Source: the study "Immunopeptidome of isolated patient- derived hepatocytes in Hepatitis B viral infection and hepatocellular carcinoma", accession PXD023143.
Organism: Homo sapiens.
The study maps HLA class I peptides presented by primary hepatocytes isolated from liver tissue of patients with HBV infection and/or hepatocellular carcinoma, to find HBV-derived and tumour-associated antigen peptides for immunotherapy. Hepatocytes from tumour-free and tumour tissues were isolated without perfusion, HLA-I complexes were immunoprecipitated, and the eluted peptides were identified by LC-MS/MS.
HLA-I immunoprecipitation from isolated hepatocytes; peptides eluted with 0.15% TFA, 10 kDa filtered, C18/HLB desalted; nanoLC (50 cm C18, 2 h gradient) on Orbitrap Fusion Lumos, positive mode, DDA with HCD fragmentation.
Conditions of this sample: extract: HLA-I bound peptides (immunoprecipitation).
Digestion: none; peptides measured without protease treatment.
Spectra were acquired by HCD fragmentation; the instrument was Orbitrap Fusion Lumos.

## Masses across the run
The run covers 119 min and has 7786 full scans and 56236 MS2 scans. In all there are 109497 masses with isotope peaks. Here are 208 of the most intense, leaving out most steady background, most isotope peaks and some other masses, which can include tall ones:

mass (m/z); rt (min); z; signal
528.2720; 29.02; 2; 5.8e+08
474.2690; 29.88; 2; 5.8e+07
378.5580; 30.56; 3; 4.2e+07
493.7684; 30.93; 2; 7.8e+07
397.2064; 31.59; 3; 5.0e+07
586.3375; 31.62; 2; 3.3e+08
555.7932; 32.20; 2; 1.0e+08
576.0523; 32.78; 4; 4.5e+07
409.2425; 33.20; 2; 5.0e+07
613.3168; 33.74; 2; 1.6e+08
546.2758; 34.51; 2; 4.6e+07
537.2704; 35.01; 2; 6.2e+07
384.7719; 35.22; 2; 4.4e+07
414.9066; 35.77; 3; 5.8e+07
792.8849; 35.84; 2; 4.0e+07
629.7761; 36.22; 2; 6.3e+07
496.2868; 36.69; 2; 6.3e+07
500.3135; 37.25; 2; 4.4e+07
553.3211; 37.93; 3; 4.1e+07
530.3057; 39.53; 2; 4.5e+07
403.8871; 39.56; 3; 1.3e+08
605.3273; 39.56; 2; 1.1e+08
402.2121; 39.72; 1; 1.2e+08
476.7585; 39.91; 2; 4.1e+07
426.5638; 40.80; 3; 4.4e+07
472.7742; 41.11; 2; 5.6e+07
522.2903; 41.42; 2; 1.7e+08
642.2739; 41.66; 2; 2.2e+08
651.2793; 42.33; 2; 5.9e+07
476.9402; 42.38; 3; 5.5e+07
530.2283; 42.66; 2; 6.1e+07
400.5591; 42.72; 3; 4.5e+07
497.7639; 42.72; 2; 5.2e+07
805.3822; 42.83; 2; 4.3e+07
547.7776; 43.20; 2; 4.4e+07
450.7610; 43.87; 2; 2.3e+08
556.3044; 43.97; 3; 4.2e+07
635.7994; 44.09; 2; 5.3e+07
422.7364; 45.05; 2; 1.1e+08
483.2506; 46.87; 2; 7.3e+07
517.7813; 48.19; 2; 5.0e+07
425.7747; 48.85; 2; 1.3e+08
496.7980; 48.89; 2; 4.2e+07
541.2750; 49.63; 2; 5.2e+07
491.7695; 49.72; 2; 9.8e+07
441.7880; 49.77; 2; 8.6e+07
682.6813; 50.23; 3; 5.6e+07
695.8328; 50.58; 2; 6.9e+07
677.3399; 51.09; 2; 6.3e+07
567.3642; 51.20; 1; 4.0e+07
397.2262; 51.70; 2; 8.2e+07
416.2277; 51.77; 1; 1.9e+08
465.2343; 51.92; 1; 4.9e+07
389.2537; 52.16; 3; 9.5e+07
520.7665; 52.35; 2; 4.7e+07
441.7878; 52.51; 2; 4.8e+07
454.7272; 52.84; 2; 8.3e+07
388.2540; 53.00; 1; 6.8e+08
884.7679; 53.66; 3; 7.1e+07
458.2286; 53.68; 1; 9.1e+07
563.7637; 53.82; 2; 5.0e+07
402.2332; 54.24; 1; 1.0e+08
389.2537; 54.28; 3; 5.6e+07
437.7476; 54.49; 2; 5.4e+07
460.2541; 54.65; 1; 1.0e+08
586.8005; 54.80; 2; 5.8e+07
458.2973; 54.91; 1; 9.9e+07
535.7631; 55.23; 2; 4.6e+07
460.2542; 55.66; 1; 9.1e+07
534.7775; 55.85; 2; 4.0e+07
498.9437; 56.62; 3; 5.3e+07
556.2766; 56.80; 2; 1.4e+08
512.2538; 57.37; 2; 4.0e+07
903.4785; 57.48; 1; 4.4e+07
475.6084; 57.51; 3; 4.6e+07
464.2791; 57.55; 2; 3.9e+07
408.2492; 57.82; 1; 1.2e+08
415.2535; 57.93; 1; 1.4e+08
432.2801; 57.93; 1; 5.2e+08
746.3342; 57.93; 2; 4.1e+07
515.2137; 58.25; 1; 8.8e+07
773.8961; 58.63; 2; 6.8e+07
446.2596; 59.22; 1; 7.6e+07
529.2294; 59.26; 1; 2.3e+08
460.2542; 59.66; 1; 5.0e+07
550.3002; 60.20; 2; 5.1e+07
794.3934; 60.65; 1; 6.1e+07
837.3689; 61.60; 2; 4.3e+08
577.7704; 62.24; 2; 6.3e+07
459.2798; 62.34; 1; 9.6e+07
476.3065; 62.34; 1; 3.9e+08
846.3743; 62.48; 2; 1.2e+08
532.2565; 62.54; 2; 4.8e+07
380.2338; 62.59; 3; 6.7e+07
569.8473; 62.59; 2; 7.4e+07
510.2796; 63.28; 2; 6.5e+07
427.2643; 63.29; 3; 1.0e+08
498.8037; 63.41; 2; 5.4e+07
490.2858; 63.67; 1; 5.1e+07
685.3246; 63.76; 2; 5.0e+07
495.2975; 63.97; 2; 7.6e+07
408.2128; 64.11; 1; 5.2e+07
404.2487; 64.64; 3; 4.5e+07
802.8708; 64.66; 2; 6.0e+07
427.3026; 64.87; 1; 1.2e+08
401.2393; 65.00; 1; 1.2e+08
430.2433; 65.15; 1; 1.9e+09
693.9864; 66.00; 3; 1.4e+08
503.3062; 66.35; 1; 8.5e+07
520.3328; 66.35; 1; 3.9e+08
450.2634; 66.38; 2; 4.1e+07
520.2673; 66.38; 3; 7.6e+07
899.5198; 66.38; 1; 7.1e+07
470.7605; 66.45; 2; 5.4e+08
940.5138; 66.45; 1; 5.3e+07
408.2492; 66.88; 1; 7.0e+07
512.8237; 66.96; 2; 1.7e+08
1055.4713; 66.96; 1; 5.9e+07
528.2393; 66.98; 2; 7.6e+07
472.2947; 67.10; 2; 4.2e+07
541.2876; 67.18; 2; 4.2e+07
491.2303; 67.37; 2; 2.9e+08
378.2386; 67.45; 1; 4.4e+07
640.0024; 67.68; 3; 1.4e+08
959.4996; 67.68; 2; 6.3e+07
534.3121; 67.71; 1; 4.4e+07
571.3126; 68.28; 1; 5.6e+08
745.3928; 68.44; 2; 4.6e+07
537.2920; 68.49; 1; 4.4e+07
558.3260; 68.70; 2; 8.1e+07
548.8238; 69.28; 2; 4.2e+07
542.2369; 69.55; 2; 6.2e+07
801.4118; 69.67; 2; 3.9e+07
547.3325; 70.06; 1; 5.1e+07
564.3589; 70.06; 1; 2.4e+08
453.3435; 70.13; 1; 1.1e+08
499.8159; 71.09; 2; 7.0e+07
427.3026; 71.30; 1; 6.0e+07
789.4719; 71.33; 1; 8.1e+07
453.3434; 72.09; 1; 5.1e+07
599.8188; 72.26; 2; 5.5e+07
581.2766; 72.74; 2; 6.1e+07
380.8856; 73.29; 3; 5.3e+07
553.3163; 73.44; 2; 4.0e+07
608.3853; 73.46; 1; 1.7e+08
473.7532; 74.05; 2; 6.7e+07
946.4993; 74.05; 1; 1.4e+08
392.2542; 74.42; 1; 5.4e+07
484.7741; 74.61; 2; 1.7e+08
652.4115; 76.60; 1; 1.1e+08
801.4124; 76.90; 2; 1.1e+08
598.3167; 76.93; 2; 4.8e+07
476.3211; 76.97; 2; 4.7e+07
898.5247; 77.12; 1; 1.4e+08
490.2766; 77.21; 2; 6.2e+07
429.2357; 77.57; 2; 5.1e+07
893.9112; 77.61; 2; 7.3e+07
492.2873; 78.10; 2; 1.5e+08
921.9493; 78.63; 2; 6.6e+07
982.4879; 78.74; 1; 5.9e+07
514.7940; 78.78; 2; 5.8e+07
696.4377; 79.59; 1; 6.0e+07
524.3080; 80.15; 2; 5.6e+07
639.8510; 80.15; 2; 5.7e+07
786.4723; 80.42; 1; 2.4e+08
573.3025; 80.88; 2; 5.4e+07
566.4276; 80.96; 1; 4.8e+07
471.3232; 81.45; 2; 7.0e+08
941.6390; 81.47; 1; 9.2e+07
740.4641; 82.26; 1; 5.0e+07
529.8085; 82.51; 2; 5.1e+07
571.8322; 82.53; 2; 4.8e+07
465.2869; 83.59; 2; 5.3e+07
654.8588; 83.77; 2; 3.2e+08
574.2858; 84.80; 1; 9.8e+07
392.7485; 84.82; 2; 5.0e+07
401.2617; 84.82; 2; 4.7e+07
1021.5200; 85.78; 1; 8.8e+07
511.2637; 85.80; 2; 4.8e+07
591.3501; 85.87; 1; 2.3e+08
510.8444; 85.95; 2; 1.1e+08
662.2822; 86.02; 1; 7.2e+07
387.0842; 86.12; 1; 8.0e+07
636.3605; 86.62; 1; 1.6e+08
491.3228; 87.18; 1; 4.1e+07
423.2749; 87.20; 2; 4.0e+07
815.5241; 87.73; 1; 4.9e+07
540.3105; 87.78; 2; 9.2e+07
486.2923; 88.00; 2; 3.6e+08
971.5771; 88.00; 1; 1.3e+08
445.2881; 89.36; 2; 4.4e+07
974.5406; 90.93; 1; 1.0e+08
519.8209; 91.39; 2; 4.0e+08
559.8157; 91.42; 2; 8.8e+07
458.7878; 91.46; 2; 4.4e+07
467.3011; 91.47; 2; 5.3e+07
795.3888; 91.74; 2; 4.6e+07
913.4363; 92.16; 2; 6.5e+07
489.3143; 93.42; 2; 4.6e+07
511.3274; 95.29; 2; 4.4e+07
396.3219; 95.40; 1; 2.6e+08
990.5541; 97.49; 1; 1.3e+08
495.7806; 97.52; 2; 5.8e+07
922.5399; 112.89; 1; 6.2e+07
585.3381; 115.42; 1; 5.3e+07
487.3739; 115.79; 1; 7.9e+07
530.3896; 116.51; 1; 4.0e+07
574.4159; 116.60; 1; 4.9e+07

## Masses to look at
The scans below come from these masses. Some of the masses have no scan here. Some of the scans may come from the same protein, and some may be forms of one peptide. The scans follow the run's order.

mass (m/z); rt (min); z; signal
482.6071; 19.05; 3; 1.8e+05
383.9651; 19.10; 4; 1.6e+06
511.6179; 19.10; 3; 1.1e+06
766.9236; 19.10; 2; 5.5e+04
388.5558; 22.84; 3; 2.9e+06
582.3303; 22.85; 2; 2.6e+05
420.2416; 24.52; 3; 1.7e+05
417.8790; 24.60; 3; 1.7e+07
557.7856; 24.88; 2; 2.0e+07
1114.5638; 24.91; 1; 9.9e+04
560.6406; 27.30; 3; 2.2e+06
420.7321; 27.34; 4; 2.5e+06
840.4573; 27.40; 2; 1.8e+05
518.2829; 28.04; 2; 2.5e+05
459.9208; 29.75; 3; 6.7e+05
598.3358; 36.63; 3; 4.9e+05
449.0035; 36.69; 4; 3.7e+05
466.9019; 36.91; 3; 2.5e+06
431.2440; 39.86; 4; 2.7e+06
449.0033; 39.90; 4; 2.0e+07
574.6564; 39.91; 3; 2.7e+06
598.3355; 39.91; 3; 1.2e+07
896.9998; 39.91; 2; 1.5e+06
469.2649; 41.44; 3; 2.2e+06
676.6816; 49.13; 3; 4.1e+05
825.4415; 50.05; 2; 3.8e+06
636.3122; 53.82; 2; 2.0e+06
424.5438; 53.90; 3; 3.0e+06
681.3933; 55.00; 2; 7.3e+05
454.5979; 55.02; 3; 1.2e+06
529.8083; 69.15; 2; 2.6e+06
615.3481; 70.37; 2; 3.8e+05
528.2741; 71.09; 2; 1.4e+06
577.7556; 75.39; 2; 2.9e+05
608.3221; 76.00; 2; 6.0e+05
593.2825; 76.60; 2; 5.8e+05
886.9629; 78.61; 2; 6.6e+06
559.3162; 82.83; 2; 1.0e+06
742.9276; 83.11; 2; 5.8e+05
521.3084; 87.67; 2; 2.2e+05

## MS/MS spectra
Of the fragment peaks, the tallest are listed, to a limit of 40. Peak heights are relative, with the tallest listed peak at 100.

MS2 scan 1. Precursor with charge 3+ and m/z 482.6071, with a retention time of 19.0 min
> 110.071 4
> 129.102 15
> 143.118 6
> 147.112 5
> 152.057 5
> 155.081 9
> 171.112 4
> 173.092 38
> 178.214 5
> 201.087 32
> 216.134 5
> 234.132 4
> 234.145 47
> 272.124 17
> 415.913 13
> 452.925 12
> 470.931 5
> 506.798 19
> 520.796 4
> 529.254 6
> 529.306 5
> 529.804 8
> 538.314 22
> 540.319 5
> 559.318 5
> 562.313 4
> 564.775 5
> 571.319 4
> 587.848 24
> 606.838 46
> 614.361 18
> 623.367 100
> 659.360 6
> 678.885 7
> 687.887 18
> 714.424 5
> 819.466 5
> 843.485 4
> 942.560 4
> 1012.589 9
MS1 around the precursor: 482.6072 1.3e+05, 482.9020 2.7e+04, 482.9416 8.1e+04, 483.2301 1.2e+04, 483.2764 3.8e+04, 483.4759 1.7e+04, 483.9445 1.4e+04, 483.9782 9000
Fragment matches:
| m/z | ion |
|---|---|
| 147.112 | y1 +K |
| 234.145 | y2 +S |
| 819.466 | y7 |
| 538.314 | y9 2+ +QK |
| 587.848 | y10 2+ +V |
| 623.367 | y11 2+ +A |
| 415.913 | y11 3+ |
| 687.887 | y12 2+ +E |
| 201.087 | b2 +AE |
| 272.124 | b3 +A |
| 606.838 | b11 2+ |
| 129.102 | y1-H2O |
| 216.134 | y2-H2O |
| 714.424 | y6-H2O |
| 529.306 | y9-H2O 2+ |
| 529.804 | y9-NH3 2+ |
| 614.361 | y11-H2O 2+ |
| 678.885 | y12-H2O 2+ |
| 540.319 | b10-H2O 2+ |
| 173.092 | a2 |
| 143.118 | int AV-CO |
| 171.112 | int AV |
Peptide: AEAVQKSRKVDSK [0.99]
Protein: Carbamoyl-phosphate synthase [ammonia], mitochondrial (CPS1, P31327)

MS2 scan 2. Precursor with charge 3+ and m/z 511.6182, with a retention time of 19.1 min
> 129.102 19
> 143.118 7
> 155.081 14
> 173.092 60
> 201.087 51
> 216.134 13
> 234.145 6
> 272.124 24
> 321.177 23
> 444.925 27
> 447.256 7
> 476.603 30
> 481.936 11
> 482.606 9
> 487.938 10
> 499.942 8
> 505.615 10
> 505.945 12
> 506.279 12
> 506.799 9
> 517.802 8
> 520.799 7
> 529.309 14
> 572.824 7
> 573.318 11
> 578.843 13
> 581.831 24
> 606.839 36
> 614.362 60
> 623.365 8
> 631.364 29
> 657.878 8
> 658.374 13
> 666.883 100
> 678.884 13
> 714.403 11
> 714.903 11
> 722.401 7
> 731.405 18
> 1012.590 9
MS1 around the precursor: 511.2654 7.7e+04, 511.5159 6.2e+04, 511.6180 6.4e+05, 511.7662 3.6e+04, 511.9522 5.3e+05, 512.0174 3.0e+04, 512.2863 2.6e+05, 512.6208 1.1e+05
Compared with scan 1, this peptide measures about 87.03 Da heavier. The peaks in common include scan 1's b2, b3 and b11 2+. Moved by the same mass, divided by the ion's charge: that scan's y1 to 234.145 (y2 here), y2 to 321.177 (y3 here), y9 2+ to 581.831 (y10 2+ here), y10 2+ to 631.364 (y11 2+ here), y11 2+ to 666.883 (y12 2+ here).
Fragment matches:
| m/z | ion |
|---|---|
| 234.145 | y2 +KS |
| 321.177 | y3 +S |
| 517.802 | y9 2+ |
| 581.831 | y10 2+ +Q |
| 631.364 | y11 2+ +V |
| 666.883 | y12 2+ +A |
| 444.925 | y12 3+ |
| 731.405 | y13 2+ +E |
| 487.938 | y13 3+ |
| 201.087 | b2 +AE |
| 272.124 | b3 +A |
| 606.839 | b11 2+ |
| 714.403 | b13 2+ +SK |
| 216.134 | y2-H2O |
| 572.824 | y10-H2O 2+ |
| 573.318 | y10-NH3 2+ |
| 657.878 | y12-H2O 2+ |
| 658.374 | y12-NH3 2+ |
| 722.401 | y13-H2O 2+ |
| 173.092 | a2 |
| 505.615 | precursor-H2O 3+ |
| 505.945 | precursor-NH3 3+ |
| 506.279 | precursor-NH3 3+ iso1 |
| 714.903 | b13 2+ iso1 |
Peptide: AEAVQKSRKVDSKS [0.99]
Protein: Carbamoyl-phosphate synthase [ammonia], mitochondrial (CPS1, P31327)

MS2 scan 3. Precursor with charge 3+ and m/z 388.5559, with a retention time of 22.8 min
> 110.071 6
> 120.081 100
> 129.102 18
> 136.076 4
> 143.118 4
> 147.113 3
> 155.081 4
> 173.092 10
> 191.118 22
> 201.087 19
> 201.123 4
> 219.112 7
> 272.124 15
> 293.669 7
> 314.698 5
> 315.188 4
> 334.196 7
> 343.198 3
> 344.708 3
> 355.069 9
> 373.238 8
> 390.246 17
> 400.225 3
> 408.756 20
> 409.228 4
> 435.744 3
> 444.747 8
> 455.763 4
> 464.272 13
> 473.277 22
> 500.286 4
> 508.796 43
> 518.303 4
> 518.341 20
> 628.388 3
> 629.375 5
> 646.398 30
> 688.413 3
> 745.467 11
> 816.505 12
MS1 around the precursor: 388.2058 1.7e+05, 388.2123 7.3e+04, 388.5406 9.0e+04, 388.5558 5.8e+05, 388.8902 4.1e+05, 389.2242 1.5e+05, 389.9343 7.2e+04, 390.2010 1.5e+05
Fragment matches:
| m/z | ion |
|---|---|
| 147.113 | y1 +K |
| 390.246 | y3 +SR |
| 518.341 | y4 +K |
| 646.398 | y5 +Q |
| 745.467 | y6 +V |
| 373.238 | y6 2+ |
| 816.505 | y7 +A |
| 408.756 | y7 2+ |
| 473.277 | y8 2+ +E |
| 508.796 | y9 2+ +A |
| 219.112 | b2 +FA |
| 129.102 | y1-H2O |
| 628.388 | y5-H2O |
| 629.375 | y5-NH3 |
| 314.698 | y5-H2O 2+ |
| 315.188 | y5-NH3 2+ |
| 464.272 | y8-H2O 2+ |
| 500.286 | y9-NH3 2+ |
| 191.118 | a2 |
| 173.092 | int AE-CO |
| 201.087 | int AE |
| 272.124 | int AEA |
| 120.081 | imm(F) |
Peptide: FAEAVQKSRK [0.99]
Protein: Carbamoyl-phosphate synthase [ammonia], mitochondrial (CPS1, P31327)

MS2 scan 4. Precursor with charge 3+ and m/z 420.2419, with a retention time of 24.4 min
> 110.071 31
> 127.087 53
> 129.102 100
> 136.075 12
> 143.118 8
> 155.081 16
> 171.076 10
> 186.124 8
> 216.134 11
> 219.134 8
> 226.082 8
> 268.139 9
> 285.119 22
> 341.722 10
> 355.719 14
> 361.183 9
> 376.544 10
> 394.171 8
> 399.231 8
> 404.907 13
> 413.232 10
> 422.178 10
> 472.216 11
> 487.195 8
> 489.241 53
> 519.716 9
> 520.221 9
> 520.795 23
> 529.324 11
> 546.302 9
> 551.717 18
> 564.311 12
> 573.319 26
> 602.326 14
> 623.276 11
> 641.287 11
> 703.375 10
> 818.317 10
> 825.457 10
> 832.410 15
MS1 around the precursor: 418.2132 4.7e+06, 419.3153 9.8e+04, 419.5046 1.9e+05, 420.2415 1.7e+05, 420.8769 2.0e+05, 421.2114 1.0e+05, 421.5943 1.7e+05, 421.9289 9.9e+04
Fragment matches:
| m/z | ion |
|---|---|
| 219.134 | y2 +SL |
| 355.719 | b6 2+ |
| 825.457 | b7 +D |
| 413.232 | b7 2+ |
| 520.795 | b9 2+ +SK |
| 564.311 | b10 2+ +S |
| 155.081 | b3-H2O 2+ |
Peptide: (pyro)-QKSRKVDSKSL [0.90]
Protein: Carbamoyl-phosphate synthase [ammonia], mitochondrial (CPS1, P31327)

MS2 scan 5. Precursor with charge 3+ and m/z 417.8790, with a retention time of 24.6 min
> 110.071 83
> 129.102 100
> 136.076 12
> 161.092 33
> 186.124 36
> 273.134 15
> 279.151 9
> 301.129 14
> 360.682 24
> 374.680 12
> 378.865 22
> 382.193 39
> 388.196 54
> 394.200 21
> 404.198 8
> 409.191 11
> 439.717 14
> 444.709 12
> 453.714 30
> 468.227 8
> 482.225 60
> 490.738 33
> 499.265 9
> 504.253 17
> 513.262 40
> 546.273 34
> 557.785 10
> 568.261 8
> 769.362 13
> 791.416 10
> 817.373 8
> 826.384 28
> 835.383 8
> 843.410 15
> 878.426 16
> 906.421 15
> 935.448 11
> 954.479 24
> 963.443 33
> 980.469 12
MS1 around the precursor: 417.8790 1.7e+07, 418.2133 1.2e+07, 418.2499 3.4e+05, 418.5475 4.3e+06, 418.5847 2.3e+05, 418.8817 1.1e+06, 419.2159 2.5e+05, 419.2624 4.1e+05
Fragment matches:
| m/z | ion |
|---|---|
| 161.092 | y2 +AA |
| 557.785 | y10 2+ |
| 301.129 | b2 +HY |
| 374.680 | b5 2+ +RQY |
| 835.383 | b6 +S |
| 906.421 | b7 +A |
| 453.714 | b7 2+ |
| 963.443 | b8 +G |
| 482.225 | b8 2+ |
| 546.273 | b9 2+ +K |
| 568.261 | b4-NH3 |
| 817.373 | b6-H2O |
| 409.191 | b6-H2O 2+ |
| 444.709 | b7-H2O 2+ |
| 273.134 | a2 |
| 878.426 | a7 |
| 935.448 | a8 |
| 186.124 | int GK |
| 110.071 | imm(H) |
| 136.076 | imm(Y) |
Peptide: HYRQYSAGKAA [0.99]
Protein: Carbamoyl-phosphate synthase [ammonia], mitochondrial (CPS1, P31327)

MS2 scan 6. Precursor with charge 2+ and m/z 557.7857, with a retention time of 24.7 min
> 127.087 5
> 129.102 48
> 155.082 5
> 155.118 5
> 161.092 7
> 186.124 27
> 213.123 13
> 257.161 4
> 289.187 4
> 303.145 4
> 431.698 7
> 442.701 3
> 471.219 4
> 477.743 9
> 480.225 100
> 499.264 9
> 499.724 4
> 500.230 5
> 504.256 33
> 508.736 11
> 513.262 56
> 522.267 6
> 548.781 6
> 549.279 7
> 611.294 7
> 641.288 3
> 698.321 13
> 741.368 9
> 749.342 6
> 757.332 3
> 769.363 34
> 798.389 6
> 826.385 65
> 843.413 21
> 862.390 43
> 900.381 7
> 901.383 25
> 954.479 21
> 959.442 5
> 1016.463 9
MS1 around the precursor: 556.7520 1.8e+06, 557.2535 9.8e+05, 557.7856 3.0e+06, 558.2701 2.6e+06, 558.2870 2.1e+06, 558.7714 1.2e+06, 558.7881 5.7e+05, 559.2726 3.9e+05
Relative to scan 5, the neutral mass is about 137.06 Da lighter. Recurring here: that scan's y2. Moved by the same mass, divided by the ion's charge: scan 5's b6 to 698.321 (b5 here), b7 to 769.363 (b6 here), b8 to 826.385 (b7 here), b9 2+ to 477.743 (b8 2+ here).
Fragment matches:
| m/z | ion |
|---|---|
| 161.092 | y2 +AA |
| 289.187 | y3 +K |
| 611.294 | b4 |
| 698.321 | b5 +S |
| 769.363 | b6 +A |
| 826.385 | b7 +G |
| 954.479 | b8 +K |
| 477.743 | b8 2+ |
| 513.262 | b9 2+ +A |
| 303.145 | b2-NH3 |
| 504.256 | b9-H2O 2+ |
| 741.368 | a6 |
| 798.389 | a7 |
| 548.781 | precursor-H2O 2+ |
| 186.124 | int GK |
| 257.161 | int AGK |
| 549.279 | precursor-H2O 2+ iso1 |
Peptide: YRQYSAGKAA [0.99]
Protein: Carbamoyl-phosphate synthase [ammonia], mitochondrial (CPS1, P31327)

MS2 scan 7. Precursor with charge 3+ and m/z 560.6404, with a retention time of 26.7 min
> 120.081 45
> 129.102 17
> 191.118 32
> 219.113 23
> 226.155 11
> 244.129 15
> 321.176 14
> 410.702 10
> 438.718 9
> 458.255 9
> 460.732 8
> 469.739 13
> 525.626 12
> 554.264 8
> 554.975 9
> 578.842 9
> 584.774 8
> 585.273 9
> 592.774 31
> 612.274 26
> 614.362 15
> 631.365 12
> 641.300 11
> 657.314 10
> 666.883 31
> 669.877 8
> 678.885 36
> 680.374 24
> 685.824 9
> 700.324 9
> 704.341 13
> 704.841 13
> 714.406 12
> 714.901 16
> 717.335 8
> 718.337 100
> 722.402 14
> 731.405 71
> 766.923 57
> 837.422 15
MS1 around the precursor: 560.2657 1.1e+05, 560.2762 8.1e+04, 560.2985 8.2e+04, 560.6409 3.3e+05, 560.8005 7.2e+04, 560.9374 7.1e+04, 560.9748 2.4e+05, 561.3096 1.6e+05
Against scan 2, this peptide measures about 147.07 Da heavier. Shared peaks include scan 2's y3, y11 2+, y12 2+ and y13 2+. Shifted by that mass, divided by the ion's charge: that scan's b11 2+ to 680.374 (b12 2+ here).
Fragment matches:
| m/z | ion |
|---|---|
| 321.176 | y3 +SKS |
| 631.365 | y11 2+ |
| 666.883 | y12 2+ +A |
| 731.405 | y13 2+ +E |
| 766.923 | y14 2+ +A |
| 219.113 | b2 +FA |
| 680.374 | b12 2+ |
| 722.402 | y13-H2O 2+ |
| 191.118 | a2 |
| 120.081 | imm(F) |
Peptide: FAEAVQKSRKVDSKS [0.90]
Protein: Carbamoyl-phosphate synthase [ammonia], mitochondrial (CPS1, P31327)

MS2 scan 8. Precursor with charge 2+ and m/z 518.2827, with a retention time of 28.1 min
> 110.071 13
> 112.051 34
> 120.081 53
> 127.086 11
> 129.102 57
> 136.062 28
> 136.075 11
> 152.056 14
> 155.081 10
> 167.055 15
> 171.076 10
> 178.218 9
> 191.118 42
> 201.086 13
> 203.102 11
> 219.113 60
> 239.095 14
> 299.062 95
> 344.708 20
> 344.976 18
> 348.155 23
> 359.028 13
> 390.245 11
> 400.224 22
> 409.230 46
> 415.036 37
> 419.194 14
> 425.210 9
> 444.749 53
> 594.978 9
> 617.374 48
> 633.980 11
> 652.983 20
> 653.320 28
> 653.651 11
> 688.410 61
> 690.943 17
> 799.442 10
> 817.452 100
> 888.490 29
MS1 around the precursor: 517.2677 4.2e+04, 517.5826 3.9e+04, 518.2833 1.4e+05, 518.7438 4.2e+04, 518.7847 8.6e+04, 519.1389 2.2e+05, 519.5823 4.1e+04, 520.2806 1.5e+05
Relative to scan 3, the neutral mass is about 128.10 Da lighter. Shared peaks include that scan's b2. Shifted by that mass, divided by the ion's charge: that scan's y4 to 390.245 (y3 here), y6 to 617.374 (y5 here), y7 to 688.410 (y6 here), y7 2+ to 344.708 (y6 2+ here), y8 2+ to 409.230 (y7 2+ here).
Fragment matches:
| m/z | ion |
|---|---|
| 390.245 | y3 +KSR |
| 617.374 | y5 +VQ |
| 688.410 | y6 +A |
| 344.708 | y6 2+ |
| 817.452 | y7 +E |
| 409.230 | y7 2+ |
| 888.490 | y8 +A |
| 444.749 | y8 2+ |
| 219.113 | b2 +FA |
| 348.155 | b3 +E |
| 419.194 | b4 +A |
| 799.442 | y7-H2O |
| 400.224 | y7-H2O 2+ |
| 191.118 | a2 |
| 201.086 | int AE |
| 120.081 | imm(F) |
Peptide: FAEAVQKSR [0.99]
Protein: Carbamoyl-phosphate synthase [ammonia], mitochondrial (CPS1, P31327)

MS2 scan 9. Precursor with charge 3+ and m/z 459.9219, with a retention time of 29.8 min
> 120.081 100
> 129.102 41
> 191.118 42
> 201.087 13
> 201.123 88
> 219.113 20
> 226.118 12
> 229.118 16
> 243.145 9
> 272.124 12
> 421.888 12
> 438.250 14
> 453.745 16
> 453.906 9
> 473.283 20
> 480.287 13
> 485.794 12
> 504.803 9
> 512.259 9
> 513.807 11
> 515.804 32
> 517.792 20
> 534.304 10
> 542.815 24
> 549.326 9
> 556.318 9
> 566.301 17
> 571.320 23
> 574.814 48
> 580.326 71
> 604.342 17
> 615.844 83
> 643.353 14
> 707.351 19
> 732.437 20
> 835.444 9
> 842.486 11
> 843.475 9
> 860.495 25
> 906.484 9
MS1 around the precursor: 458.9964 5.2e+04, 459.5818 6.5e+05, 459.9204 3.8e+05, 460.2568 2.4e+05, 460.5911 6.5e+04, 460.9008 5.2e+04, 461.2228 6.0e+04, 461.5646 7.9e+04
Compared with scan 3, the neutral mass is about 214.10 Da heavier. Recurring here: that scan's b2. Shifted by that mass, divided by the ion's charge: scan 3's y3 to 604.342 (y5 here), y4 to 732.437 (y6 here), y5 to 860.495 (y7 here), y6 2+ to 480.287 (y8 2+ here), y7 2+ to 515.804 (y9 2+ here).
Fragment matches:
| m/z | ion |
|---|---|
| 604.342 | y5 |
| 732.437 | y6 +K |
| 860.495 | y7 +Q |
| 480.287 | y8 2+ +V |
| 515.804 | y9 2+ +A |
| 580.326 | y10 2+ +E |
| 615.844 | y11 2+ +A |
| 219.113 | b2 +FA |
| 842.486 | y7-H2O |
| 843.475 | y7-NH3 |
| 571.320 | y10-H2O 2+ |
| 191.118 | a2 |
| 201.087 | int AE |
| 272.124 | int AEA |
| 120.081 | imm(F) |
Peptide: FAEAVQKSRKVD [0.99]
Protein: Carbamoyl-phosphate synthase [ammonia], mitochondrial (CPS1, P31327)
Likely also present: DLNKAKSM(ox)GQRL (3+, m/z 459.58): b2 229.118, y4 473.283, y6 707.351, y7 835.444, y8 906.484

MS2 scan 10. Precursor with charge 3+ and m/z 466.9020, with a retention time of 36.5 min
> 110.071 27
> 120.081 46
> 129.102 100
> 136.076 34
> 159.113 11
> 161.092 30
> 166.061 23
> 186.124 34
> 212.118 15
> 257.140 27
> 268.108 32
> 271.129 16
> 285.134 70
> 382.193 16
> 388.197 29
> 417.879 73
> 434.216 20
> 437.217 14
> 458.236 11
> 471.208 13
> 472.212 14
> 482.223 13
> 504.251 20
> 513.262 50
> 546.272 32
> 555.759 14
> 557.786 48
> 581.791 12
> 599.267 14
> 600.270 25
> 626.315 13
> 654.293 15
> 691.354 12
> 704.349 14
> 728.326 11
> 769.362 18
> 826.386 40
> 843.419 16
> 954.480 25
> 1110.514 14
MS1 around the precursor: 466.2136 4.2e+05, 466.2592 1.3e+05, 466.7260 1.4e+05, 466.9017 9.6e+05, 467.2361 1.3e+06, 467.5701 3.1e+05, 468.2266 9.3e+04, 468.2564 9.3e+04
Compared with scan 5, this peptide measures about 147.07 Da heavier. The peaks in common include scan 5's y2 and y10 2+. Moved by the same mass, divided by the ion's charge: scan 5's b8 to 1110.514 (b9 here), b8 2+ to 555.759 (b9 2+ here).
Fragment matches:
| m/z | ion |
|---|---|
| 161.092 | y2 +AA |
| 557.786 | y10 2+ |
| 626.315 | y11 2+ +H |
| 417.879 | y11 3+ |
| 285.134 | b2 +FH |
| 1110.514 | b9 |
| 555.759 | b9 2+ |
| 257.140 | a2 |
| 110.071 | imm(H) |
| 120.081 | imm(F) |
| 136.076 | imm(Y) |
Peptide: FHYRQYSAGKAA [0.90]
Protein: Carbamoyl-phosphate synthase [ammonia], mitochondrial (CPS1, P31327)

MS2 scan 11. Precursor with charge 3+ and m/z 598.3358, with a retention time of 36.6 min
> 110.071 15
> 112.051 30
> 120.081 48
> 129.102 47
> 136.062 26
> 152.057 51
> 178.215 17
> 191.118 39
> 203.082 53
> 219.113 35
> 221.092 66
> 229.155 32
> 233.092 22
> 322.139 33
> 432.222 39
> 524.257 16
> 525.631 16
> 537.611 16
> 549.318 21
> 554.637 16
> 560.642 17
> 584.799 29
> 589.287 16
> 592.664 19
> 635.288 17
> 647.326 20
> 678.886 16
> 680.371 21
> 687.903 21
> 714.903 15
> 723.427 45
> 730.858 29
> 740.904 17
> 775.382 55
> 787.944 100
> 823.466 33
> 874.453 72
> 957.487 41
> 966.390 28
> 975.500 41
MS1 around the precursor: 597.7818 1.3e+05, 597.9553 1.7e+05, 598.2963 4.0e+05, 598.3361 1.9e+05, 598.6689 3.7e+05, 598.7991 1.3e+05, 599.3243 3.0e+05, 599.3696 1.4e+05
Compared with scan 7, this peptide measures about 113.09 Da heavier. The peaks in common include that scan's b2 and b12 2+. Shifted by that mass, divided by the ion's charge: that scan's y11 2+ to 687.903 (y12 2+ here), y12 2+ to 723.427 (y13 2+ here), y14 2+ to 823.466 (y15 2+ here).
Fragment matches:
| m/z | ion |
|---|---|
| 687.903 | y12 2+ |
| 723.427 | y13 2+ +A |
| 525.631 | y14 3+ +E |
| 823.466 | y15 2+ +A |
| 219.113 | b2 +FA |
| 680.371 | b12 2+ |
| 787.944 | b14 2+ +SK |
| 714.903 | y13-NH3 2+ |
| 191.118 | a2 |
| 592.664 | precursor-NH3 3+ |
| 120.081 | imm(F) |
Peptide: FAEAVQKSRKVDSKSL [0.90]
Protein: Carbamoyl-phosphate synthase [ammonia], mitochondrial (CPS1, P31327)

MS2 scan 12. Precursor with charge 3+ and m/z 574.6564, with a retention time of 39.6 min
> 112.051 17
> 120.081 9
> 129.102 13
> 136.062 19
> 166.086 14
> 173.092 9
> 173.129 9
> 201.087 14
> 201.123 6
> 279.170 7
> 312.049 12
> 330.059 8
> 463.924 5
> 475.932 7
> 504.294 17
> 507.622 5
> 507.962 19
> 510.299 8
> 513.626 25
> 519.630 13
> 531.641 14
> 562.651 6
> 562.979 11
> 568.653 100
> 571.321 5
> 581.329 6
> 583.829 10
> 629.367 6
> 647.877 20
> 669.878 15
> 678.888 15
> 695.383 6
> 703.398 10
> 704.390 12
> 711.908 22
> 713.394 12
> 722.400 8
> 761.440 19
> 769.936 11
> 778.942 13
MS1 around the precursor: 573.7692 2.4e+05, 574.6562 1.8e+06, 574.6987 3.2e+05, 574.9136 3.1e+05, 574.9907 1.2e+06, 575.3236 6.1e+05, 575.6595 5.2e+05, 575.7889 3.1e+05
Fragment matches:
| m/z | ion |
|---|---|
| 166.086 | y1 +F |
| 279.170 | y2 +L |
| 581.329 | y5 +SKS |
| 583.829 | y10 2+ |
| 647.877 | y11 2+ +K |
| 711.908 | y12 2+ +Q |
| 761.440 | y13 2+ +V |
| 507.962 | y13 3+ |
| 531.641 | y14 3+ +A |
| 201.087 | b2 +EA |
| 571.321 | b10 2+ |
| 678.888 | b12 2+ +SK |
| 722.400 | b13 2+ +S |
| 778.942 | b14 2+ +L |
| 703.398 | y12-NH3 2+ |
| 669.878 | b12-H2O 2+ |
| 713.394 | b13-H2O 2+ |
| 769.936 | b14-H2O 2+ |
| 173.092 | a2 |
| 568.653 | precursor-H2O 3+ |
| 173.129 | int SL-CO |
| 201.123 | int SL |
| 120.081 | imm(F) |
Peptide: EAVQKSRKVDSKSLF [0.99]
Protein: Carbamoyl-phosphate synthase [ammonia], mitochondrial (CPS1, P31327)

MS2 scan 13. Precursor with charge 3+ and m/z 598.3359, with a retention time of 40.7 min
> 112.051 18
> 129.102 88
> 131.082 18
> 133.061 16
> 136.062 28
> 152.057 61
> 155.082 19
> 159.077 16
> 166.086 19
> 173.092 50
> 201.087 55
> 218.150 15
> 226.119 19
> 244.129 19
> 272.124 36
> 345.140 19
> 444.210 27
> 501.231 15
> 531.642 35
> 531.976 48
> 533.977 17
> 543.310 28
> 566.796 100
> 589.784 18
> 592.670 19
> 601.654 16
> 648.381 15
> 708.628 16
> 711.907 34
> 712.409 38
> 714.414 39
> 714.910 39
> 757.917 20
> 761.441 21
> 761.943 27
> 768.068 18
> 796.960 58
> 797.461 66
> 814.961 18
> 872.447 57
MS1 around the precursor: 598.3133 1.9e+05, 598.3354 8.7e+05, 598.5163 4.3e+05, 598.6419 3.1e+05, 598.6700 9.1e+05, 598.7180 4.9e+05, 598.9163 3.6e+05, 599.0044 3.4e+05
Relative to scan 12, the neutral mass is about 71.04 Da heavier. Recurring here: scan 12's y1, y12 2+, y13 2+ and y14 3+. Moved by the same mass, divided by the ion's charge: scan 12's b2 to 272.124 (b3 here), b13 2+ to 757.917 (b14 2+ here).
Fragment matches:
| m/z | ion |
|---|---|
| 166.086 | y1 +F |
| 711.907 | y12 2+ |
| 761.441 | y13 2+ +V |
| 796.960 | y14 2+ +A |
| 531.642 | y14 3+ |
| 201.087 | b2 +AE |
| 272.124 | b3 +A |
| 757.917 | b14 2+ |
| 173.092 | a2 |
| 244.129 | a3 |
| 531.976 | y14 3+ iso1 |
| 712.409 | y12 2+ iso1 |
| 761.943 | y13 2+ iso1 |
| 797.461 | y14 2+ iso1 |
Peptide: AEAVQKSRKVDSKSLF [0.90]
Protein: Carbamoyl-phosphate synthase [ammonia], mitochondrial (CPS1, P31327)

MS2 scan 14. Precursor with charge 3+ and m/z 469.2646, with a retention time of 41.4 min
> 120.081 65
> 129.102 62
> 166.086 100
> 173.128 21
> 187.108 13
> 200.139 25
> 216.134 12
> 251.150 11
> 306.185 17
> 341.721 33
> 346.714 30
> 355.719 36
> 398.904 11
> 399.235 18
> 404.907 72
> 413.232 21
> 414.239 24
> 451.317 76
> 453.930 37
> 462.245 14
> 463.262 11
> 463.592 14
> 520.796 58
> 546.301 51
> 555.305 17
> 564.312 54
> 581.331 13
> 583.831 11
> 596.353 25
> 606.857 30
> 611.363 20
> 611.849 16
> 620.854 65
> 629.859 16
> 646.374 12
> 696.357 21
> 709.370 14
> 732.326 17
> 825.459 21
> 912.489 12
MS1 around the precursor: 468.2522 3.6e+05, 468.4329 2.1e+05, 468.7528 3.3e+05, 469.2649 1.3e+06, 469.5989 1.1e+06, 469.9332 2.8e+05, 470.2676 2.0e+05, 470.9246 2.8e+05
Against scan 4, the neutral mass is about 147.07 Da heavier. Shared peaks include scan 4's b6 2+, b7, b7 2+, b9 2+ and b10 2+.
Fragment matches:
| m/z | ion |
|---|---|
| 166.086 | y1 +F |
| 581.331 | y5 |
| 696.357 | y6 +D |
| 583.831 | y10 2+ |
| 611.363 | b5 |
| 306.185 | b5 2+ |
| 355.719 | b6 2+ +V |
| 825.459 | b7 +D |
| 413.232 | b7 2+ |
| 912.489 | b8 +S |
| 520.796 | b9 2+ +K |
| 564.312 | b10 2+ +S |
| 620.854 | b11 2+ +L |
| 346.714 | b6-H2O 2+ |
| 555.305 | b10-H2O 2+ |
| 611.849 | b11-H2O 2+ |
| 463.262 | precursor-H2O 3+ |
| 463.592 | precursor-NH3 3+ |
| 216.134 | int KS |
| 120.081 | imm(F) |
Peptide: (pyro)-QKSRKVDSKSLF [0.99]
Protein: Carbamoyl-phosphate synthase [ammonia], mitochondrial (CPS1, P31327)

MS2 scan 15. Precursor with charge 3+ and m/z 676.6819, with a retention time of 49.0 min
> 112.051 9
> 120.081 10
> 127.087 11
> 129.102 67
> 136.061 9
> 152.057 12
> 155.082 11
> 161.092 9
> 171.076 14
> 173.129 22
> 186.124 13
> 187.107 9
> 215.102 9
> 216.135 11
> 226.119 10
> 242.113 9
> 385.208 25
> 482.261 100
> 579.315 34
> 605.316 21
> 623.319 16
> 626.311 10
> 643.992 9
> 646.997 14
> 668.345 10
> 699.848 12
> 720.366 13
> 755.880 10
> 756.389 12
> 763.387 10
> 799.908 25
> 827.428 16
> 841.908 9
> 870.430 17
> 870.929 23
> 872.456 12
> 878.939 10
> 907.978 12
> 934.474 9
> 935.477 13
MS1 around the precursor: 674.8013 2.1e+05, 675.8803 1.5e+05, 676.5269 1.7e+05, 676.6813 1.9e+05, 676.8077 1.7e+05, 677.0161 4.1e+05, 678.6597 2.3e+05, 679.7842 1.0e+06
Relative to scan 10, the neutral mass is about 629.34 Da heavier. Recurring here: scan 10's y2 and y11 2+. Moved by the same mass, divided by the ion's charge: scan 10's b9 2+ to 870.430 (b15 2+ here).
Fragment matches:
| m/z | ion |
|---|---|
| 161.092 | y2 +AA |
| 626.311 | y11 2+ |
| 699.848 | y12 2+ +F |
| 756.389 | y13 2+ +L |
| 799.908 | y14 2+ +S |
| 605.316 | y16 3+ +SK |
| 215.102 | b2 +VD |
| 841.908 | b14 2+ |
| 870.430 | b15 2+ +G |
| 934.474 | b16 2+ +K |
| 187.107 | a2 |
| 120.081 | imm(F) |
| 870.929 | b15 2+ iso1 |
Peptide: VDSKSLFHYRQYSAGKAA [0.90]
Protein: Carbamoyl-phosphate synthase [ammonia], mitochondrial (CPS1, P31327)

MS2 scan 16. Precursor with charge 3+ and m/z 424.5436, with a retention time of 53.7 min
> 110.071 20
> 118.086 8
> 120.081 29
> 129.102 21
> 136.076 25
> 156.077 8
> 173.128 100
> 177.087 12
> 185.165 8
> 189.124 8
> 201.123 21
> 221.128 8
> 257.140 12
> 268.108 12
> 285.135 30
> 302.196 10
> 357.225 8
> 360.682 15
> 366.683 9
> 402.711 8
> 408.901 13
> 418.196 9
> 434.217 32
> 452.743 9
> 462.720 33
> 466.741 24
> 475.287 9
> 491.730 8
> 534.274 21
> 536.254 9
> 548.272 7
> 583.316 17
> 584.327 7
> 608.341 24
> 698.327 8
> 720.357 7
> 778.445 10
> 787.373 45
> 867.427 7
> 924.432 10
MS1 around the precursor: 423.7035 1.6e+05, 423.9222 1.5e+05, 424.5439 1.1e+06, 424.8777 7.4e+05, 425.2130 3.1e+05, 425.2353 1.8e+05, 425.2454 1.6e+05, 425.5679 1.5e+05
Fragment matches:
| m/z | ion |
|---|---|
| 177.087 | y2 +SA |
| 787.373 | y6 |
| 924.432 | y7 +H |
| 462.720 | y7 2+ |
| 536.254 | y8 2+ +F |
| 201.123 | b2 +SL |
| 402.711 | b6 2+ |
| 466.741 | b7 2+ +Q |
| 548.272 | b8 2+ +Y |
| 173.128 | a2 |
| 257.140 | int FH-CO |
| 285.135 | int FH |
| 110.071 | imm(H) |
| 120.081 | imm(F) |
| 136.076 | imm(Y) |
Peptide: SLFHYRQYSA [0.99]
Protein: Carbamoyl-phosphate synthase [ammonia], mitochondrial (CPS1, P31327)

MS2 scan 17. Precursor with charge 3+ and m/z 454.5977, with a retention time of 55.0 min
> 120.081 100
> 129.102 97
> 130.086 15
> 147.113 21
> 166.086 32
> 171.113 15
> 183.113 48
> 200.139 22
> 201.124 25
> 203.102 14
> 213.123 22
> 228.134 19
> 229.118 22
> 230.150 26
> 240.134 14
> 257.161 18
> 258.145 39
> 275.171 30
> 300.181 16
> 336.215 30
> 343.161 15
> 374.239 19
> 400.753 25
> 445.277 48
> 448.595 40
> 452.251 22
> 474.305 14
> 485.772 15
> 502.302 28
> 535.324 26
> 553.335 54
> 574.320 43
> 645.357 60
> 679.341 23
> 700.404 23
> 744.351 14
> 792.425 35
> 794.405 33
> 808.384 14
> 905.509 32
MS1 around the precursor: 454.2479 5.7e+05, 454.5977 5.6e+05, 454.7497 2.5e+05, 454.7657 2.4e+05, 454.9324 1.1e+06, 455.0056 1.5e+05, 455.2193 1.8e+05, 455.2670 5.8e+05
Fragment matches:
| m/z | ion |
|---|---|
| 147.113 | y1 +K |
| 275.171 | y2 +Q |
| 374.239 | y3 +V |
| 445.277 | y4 +A |
| 574.320 | y5 +E |
| 645.357 | y6 +A |
| 792.425 | y7 +F |
| 905.509 | y8 +L |
| 228.134 | b2 +QV |
| 129.102 | y1-H2O |
| 130.086 | y1-NH3 |
| 257.161 | y2-H2O |
| 258.145 | y2-NH3 |
| 553.335 | b5-NH3 |
| 700.404 | b6-NH3 |
| 485.772 | b9-H2O 2+ |
| 200.139 | a2 |
| 448.595 | precursor-H2O 3+ |
| 171.113 | int AV |
| 183.113 | int VT-H2O |
| 201.124 | int VT |
| 230.150 | int TK |
| 120.081 | imm(F) |
Peptide: QVTKLFAEAVQK [0.99]
Protein: Carbamoyl-phosphate synthase [ammonia], mitochondrial (CPS1, P31327)

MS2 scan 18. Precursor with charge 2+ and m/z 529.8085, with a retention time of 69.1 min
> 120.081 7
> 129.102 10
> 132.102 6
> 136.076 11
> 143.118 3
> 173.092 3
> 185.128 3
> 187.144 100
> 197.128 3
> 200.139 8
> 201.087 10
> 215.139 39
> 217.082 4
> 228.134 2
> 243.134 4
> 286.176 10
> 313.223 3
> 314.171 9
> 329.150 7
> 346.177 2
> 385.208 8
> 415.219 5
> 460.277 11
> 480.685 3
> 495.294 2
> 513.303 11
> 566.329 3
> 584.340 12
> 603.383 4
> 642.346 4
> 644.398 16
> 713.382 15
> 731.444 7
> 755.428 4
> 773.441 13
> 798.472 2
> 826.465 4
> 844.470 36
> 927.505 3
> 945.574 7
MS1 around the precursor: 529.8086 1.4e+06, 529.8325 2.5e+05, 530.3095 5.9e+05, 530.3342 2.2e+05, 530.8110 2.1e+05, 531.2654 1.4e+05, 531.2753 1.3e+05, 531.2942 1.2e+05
Fragment matches:
| m/z | ion |
|---|---|
| 132.102 | y1 +L |
| 460.277 | y4 +KAE |
| 644.398 | y6 +IA |
| 773.441 | y7 +E |
| 844.470 | y8 +A |
| 215.139 | b2 +TL |
| 286.176 | b3 +A |
| 415.219 | b4 +E |
| 798.472 | b8 |
| 243.134 | y2-H2O |
| 314.171 | y3-H2O |
| 513.303 | y5-H2O |
| 755.428 | y7-H2O |
| 826.465 | y8-H2O |
| 197.128 | b2-H2O |
| 187.144 | a2 |
| 173.092 | int AE-CO |
| 185.128 | int LA |
| 200.139 | int AK |
| 201.087 | int AE |
| 313.223 | int IAK |
| 385.208 | int AEIA |
Peptide: TLAEIAKAEL [0.99]
Protein: Paraspeckle component 1 (PSPC1, Q8WXF1)

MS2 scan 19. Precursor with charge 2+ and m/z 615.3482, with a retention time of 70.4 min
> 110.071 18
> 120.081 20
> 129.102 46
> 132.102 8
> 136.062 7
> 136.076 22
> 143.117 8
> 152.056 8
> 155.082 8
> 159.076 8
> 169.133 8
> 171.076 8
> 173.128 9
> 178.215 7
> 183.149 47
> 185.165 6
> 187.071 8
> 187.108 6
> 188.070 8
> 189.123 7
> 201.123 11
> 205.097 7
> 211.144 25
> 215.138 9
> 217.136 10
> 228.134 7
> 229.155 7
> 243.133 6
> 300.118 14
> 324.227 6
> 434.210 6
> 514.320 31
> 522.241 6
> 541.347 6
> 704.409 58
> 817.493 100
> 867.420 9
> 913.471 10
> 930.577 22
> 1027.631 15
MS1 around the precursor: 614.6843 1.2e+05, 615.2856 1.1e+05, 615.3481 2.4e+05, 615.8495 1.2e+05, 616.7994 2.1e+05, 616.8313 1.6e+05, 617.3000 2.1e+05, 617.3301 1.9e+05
Fragment matches:
| m/z | ion |
|---|---|
| 189.123 | y2 +AV |
| 541.347 | y5 +RPV |
| 704.409 | y6 +Y |
| 817.493 | y7 +L |
| 930.577 | y8 +I |
| 1027.631 | y9 +P |
| 514.320 | y9 2+ |
| 300.118 | b3 +SDP |
| 183.149 | int PI-CO |
| 211.144 | int PI |
| 324.227 | int PIL |
| 136.076 | imm(Y) |
Peptide: SDPILYRPVAV [0.99]
Protein: Pyruvate kinase PKM (PKM, P14618)

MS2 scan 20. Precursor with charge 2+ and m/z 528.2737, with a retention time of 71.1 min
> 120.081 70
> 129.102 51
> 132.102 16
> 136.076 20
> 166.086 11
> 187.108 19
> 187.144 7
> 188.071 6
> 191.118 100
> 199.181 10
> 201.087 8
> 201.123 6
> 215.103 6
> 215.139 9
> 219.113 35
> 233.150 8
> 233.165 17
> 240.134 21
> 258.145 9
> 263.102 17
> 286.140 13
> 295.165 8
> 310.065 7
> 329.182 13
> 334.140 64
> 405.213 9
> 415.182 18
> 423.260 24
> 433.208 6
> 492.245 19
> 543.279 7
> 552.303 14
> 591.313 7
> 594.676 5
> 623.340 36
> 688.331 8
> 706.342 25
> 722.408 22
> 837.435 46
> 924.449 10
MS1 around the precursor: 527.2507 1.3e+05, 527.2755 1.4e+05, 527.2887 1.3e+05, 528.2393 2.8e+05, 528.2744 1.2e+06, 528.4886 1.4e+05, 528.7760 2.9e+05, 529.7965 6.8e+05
Fragment matches:
| m/z | ion |
|---|---|
| 132.102 | y1 +L |
| 295.165 | y2 +Y |
| 423.260 | y3 +K |
| 552.303 | y4 +E |
| 623.340 | y5 +A |
| 722.408 | y6 +V |
| 837.435 | y7 +D |
| 219.113 | b2 +AF |
| 334.140 | b3 +D |
| 433.208 | b4 +V |
| 924.449 | b8 |
| 191.118 | a2 |
| 405.213 | a4 |
| 187.108 | int DV-CO |
| 201.087 | int AE |
| 215.103 | int DV |
| 240.134 | int EK-H2O |
| 258.145 | int EK |
| 263.102 | int FD |
| 286.140 | int DVA |
| 329.182 | int AEK |
| 415.182 | int DVAE |
| 492.245 | int AEKY |
| 120.081 | imm(F) |
| 136.076 | imm(Y) |
Peptide: AFDVAEKYL [0.99]
Protein: Alpha-actinin-1 (ACTN1, P12814)

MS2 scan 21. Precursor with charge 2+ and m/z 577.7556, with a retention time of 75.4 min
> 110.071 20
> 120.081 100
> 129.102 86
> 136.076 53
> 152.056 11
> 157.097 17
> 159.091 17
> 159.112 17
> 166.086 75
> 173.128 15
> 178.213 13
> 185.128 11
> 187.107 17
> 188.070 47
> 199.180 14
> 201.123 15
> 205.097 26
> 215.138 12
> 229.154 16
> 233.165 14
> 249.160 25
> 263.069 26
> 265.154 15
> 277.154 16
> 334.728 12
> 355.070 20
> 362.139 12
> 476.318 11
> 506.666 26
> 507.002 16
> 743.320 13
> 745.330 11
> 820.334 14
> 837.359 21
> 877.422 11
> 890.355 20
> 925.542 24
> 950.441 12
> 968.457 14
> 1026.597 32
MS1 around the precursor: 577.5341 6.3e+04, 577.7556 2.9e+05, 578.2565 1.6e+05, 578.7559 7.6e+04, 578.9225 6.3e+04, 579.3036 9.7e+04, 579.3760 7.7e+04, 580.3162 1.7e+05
Fragment matches:
| m/z | ion |
|---|---|
| 166.086 | y1 +F |
| 265.154 | y2 +V |
| 157.097 | b2 +GV |
| 743.320 | b7 |
| 890.355 | b8 +M(ox) |
| 129.102 | a2 |
| 362.139 | int VDM(ox) |
| 120.081 | imm(F) |
Peptide: GVEQDVDM(ox)VF [0.90]
Protein: Pyruvate kinase PKM (PKM, P14618)

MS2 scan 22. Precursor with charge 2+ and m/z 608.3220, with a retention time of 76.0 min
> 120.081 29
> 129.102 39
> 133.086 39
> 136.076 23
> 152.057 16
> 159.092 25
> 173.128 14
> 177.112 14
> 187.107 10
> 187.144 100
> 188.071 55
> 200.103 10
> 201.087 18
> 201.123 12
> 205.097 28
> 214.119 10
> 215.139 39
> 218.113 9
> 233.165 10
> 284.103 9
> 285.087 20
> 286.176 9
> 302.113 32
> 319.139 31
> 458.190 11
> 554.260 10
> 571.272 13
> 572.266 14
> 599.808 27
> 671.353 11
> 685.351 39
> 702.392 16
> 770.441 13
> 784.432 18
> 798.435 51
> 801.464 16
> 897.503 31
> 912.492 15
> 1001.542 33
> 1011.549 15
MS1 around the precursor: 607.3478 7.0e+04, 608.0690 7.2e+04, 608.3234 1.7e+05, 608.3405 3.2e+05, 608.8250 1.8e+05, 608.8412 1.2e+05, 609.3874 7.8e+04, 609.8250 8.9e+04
Fragment matches:
| m/z | ion |
|---|---|
| 205.097 | y1 +W |
| 319.139 | y2 +N |
| 572.266 | b5 |
| 685.351 | b6 +I |
| 798.435 | b7 +I |
| 897.503 | b8 +V |
| 1011.549 | b9 +N |
| 302.113 | y2-NH3 |
| 554.260 | b5-H2O |
| 770.441 | a7 |
| 599.808 | precursor-NH3 2+ |
| 458.190 | int NDDI |
| 159.092 | imm(W) |
Peptide: KVNDDIIVNW [0.99]
Protein: Plastin-2 (LCP1, P13796)

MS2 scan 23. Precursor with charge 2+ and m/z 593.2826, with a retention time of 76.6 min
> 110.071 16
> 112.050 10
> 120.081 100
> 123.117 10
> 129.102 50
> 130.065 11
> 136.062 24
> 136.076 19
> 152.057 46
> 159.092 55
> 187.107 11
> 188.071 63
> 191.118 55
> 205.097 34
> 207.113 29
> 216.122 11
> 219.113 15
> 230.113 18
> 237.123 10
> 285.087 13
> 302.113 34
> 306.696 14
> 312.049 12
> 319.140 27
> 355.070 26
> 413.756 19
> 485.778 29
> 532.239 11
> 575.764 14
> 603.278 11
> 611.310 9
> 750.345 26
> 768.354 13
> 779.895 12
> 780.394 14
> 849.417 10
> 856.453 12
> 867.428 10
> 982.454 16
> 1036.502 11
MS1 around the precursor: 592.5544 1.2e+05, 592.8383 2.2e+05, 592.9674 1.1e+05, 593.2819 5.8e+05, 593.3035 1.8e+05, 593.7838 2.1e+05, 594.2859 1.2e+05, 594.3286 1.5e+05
Fragment matches:
| m/z | ion |
|---|---|
| 205.097 | y1 +W |
| 319.140 | y2 +N |
| 768.354 | b6 |
| 867.428 | b7 +V |
| 302.113 | y2-NH3 |
| 532.239 | b4-H2O |
| 603.278 | b5-H2O |
| 750.345 | b6-H2O |
| 849.417 | b7-H2O |
| 120.081 | imm(F) |
| 136.076 | imm(Y) |
| 159.092 | imm(W) |
Peptide: EEKYAFVNW [0.90]
Protein: Plastin-2 (LCP1, P13796) (or a close relative)

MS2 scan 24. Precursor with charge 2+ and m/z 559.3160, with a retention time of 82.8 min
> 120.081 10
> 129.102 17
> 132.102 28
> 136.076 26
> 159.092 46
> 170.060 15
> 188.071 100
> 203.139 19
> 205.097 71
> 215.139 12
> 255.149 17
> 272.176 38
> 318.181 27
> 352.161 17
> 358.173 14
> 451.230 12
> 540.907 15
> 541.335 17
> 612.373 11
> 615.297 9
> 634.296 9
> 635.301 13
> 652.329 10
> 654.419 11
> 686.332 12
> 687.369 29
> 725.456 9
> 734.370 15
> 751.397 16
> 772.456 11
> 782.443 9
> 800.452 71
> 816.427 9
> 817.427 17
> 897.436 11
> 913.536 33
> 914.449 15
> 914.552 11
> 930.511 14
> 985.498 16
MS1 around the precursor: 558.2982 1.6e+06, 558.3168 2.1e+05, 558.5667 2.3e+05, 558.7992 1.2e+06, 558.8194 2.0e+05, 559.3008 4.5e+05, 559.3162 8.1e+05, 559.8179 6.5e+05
Fragment matches:
| m/z | ion |
|---|---|
| 205.097 | y1 +W |
| 318.181 | y2 +L |
| 687.369 | b7 |
| 800.452 | b8 +L |
| 913.536 | b9 +L |
| 782.443 | b8-H2O |
| 772.456 | a8 |
| 159.092 | imm(W) |
Peptide: TSAKEGLLLW [0.90]
Protein: Alpha-actinin-1 (ACTN1, P12814) (or a close relative)

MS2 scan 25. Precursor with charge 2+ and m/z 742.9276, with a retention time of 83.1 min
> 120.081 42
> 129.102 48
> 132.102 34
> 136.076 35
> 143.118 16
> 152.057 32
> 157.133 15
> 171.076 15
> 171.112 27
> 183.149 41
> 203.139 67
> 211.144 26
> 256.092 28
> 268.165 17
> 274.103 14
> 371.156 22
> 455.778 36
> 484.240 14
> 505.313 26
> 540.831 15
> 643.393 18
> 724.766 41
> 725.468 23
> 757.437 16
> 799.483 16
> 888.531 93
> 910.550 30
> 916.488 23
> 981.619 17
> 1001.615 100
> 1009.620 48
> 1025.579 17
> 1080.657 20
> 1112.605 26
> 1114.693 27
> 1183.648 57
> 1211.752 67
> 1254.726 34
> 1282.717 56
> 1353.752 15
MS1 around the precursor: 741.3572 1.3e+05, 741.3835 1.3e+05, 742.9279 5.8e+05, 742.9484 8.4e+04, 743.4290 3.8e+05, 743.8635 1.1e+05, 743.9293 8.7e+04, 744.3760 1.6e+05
Fragment matches:
| m/z | ion |
|---|---|
| 132.102 | y1 +L |
| 203.139 | y2 +A |
| 725.468 | y7 |
| 888.531 | y8 +Y |
| 1001.615 | y9 +L |
| 1114.693 | y10 +I |
| 1211.752 | y11 +P |
| 274.103 | b3 +ASD |
| 371.156 | b4 +P |
| 484.240 | b5 +I |
| 916.488 | b8 +LYR |
| 1112.605 | b10 +PV |
| 1183.648 | b11 +A |
| 1282.717 | b12 +V |
| 1353.752 | b13 +A |
| 256.092 | b3-H2O |
| 1254.726 | a12 |
| 143.118 | int VA-CO |
| 171.112 | int VA |
| 183.149 | int PI-CO |
| 211.144 | int PI |
| 268.165 | int PVA |
| 643.393 | int PILYR |
| 136.076 | imm(Y) |
Peptide: ASDPILYRPVAVAL [0.99]
Protein: Pyruvate kinase PKM (PKM, P14618)

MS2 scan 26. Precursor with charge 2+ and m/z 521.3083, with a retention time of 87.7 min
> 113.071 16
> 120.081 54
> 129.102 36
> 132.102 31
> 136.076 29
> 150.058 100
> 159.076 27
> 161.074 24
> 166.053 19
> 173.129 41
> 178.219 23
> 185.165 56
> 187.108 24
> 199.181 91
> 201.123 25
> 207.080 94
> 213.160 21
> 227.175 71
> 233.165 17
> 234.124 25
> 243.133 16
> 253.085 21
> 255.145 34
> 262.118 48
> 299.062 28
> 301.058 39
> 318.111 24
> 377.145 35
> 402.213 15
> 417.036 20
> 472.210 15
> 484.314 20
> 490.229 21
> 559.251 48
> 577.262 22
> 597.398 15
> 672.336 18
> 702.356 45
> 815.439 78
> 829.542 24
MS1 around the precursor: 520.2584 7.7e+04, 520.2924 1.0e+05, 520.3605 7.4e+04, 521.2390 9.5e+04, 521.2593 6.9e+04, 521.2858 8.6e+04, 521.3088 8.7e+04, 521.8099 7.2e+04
Fragment matches:
| m/z | ion |
|---|---|
| 255.145 | y2 +HV |
| 402.213 | y3 +F |
| 702.356 | y6 +NSV |
| 815.439 | y7 +I |
| 227.175 | b2 +LL |
| 199.181 | a2 |
| 120.081 | imm(F) |
Peptide: LLINSVFHV [0.99]
Protein: Protein Aster-A (GRAMD1A, Q96CP6)

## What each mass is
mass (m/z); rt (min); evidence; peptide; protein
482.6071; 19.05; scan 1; AEAVQKSRKVDSK; CPS1
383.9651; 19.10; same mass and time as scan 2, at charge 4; AEAVQKSRKVDSKS; CPS1
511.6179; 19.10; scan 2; AEAVQKSRKVDSKS; CPS1
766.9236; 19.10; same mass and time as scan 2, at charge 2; AEAVQKSRKVDSKS; CPS1
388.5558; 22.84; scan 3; FAEAVQKSRK; CPS1
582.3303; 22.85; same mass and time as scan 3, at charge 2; FAEAVQKSRK; CPS1
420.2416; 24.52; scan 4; (pyro)-QKSRKVDSKSL; CPS1
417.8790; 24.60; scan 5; HYRQYSAGKAA; CPS1
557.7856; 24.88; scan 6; YRQYSAGKAA; CPS1
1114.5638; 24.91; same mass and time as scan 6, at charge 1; YRQYSAGKAA; CPS1
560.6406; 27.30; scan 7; FAEAVQKSRKVDSKS; CPS1
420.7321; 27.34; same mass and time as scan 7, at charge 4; FAEAVQKSRKVDSKS; CPS1
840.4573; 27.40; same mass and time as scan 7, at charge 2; FAEAVQKSRKVDSKS; CPS1
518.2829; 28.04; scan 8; FAEAVQKSR; CPS1
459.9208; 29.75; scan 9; FAEAVQKSRKVD; CPS1
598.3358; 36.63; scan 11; FAEAVQKSRKVDSKSL; CPS1
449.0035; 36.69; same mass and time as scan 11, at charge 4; FAEAVQKSRKVDSKSL; CPS1
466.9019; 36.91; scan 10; FHYRQYSAGKAA; CPS1
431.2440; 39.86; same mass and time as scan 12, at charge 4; EAVQKSRKVDSKSLF; CPS1
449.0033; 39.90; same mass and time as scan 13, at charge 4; AEAVQKSRKVDSKSLF; CPS1
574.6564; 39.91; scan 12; EAVQKSRKVDSKSLF; CPS1
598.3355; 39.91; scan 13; AEAVQKSRKVDSKSLF; CPS1
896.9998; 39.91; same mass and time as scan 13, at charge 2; AEAVQKSRKVDSKSLF; CPS1
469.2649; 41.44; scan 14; (pyro)-QKSRKVDSKSLF; CPS1
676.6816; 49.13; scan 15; VDSKSLFHYRQYSAGKAA; CPS1
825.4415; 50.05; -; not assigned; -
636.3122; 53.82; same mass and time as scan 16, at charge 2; SLFHYRQYSA; CPS1
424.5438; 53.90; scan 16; SLFHYRQYSA; CPS1
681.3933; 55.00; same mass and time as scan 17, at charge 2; QVTKLFAEAVQK; CPS1
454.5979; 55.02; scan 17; QVTKLFAEAVQK; CPS1
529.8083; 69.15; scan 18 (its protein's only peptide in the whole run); TLAEIAKAEL; PSPC1 (rests on one peptide)
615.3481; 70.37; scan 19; SDPILYRPVAV; PKM
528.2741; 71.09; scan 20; AFDVAEKYL; ACTN1
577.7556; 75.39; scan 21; GVEQDVDM(ox)VF; PKM
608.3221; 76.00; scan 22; KVNDDIIVNW; LCP1
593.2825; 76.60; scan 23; EEKYAFVNW; LCP1 (or a close relative)
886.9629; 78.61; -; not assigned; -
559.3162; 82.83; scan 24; TSAKEGLLLW; ACTN1 (or a close relative)
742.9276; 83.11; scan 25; ASDPILYRPVAVAL; PKM
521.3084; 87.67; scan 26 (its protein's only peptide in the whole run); LLINSVFHV; GRAMD1A (rests on one peptide)

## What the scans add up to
- Scans 1, 2, 3, 4, 5, 6, 7, 8, 9, 10, 11, 12, 13, 14, 15, 16 and 17: 17 peptides of Carbamoyl-phosphate synthase [ammonia], mitochondrial (CPS1, P31327). These scans cover residues 1468-1500 of its 1500 residues.
- Scans 19, 21 and 25: 3 peptides of Pyruvate kinase PKM (PKM, P14618). These scans cover residues 99-112 and 232-241 of its 531 residues.
- Scans 20 and 24: 2 peptides of Alpha-actinin-1 (ACTN1, P12814). These scans cover residues 144-153 and 208-216 of its 892 residues. 1 of the peptides could also come from a close relative.
- Scans 22 and 23: 2 peptides of Plastin-2 (LCP1, P13796). These scans cover residues 121-129 and 515-524 of its 627 residues. 1 of the peptides could also come from a close relative.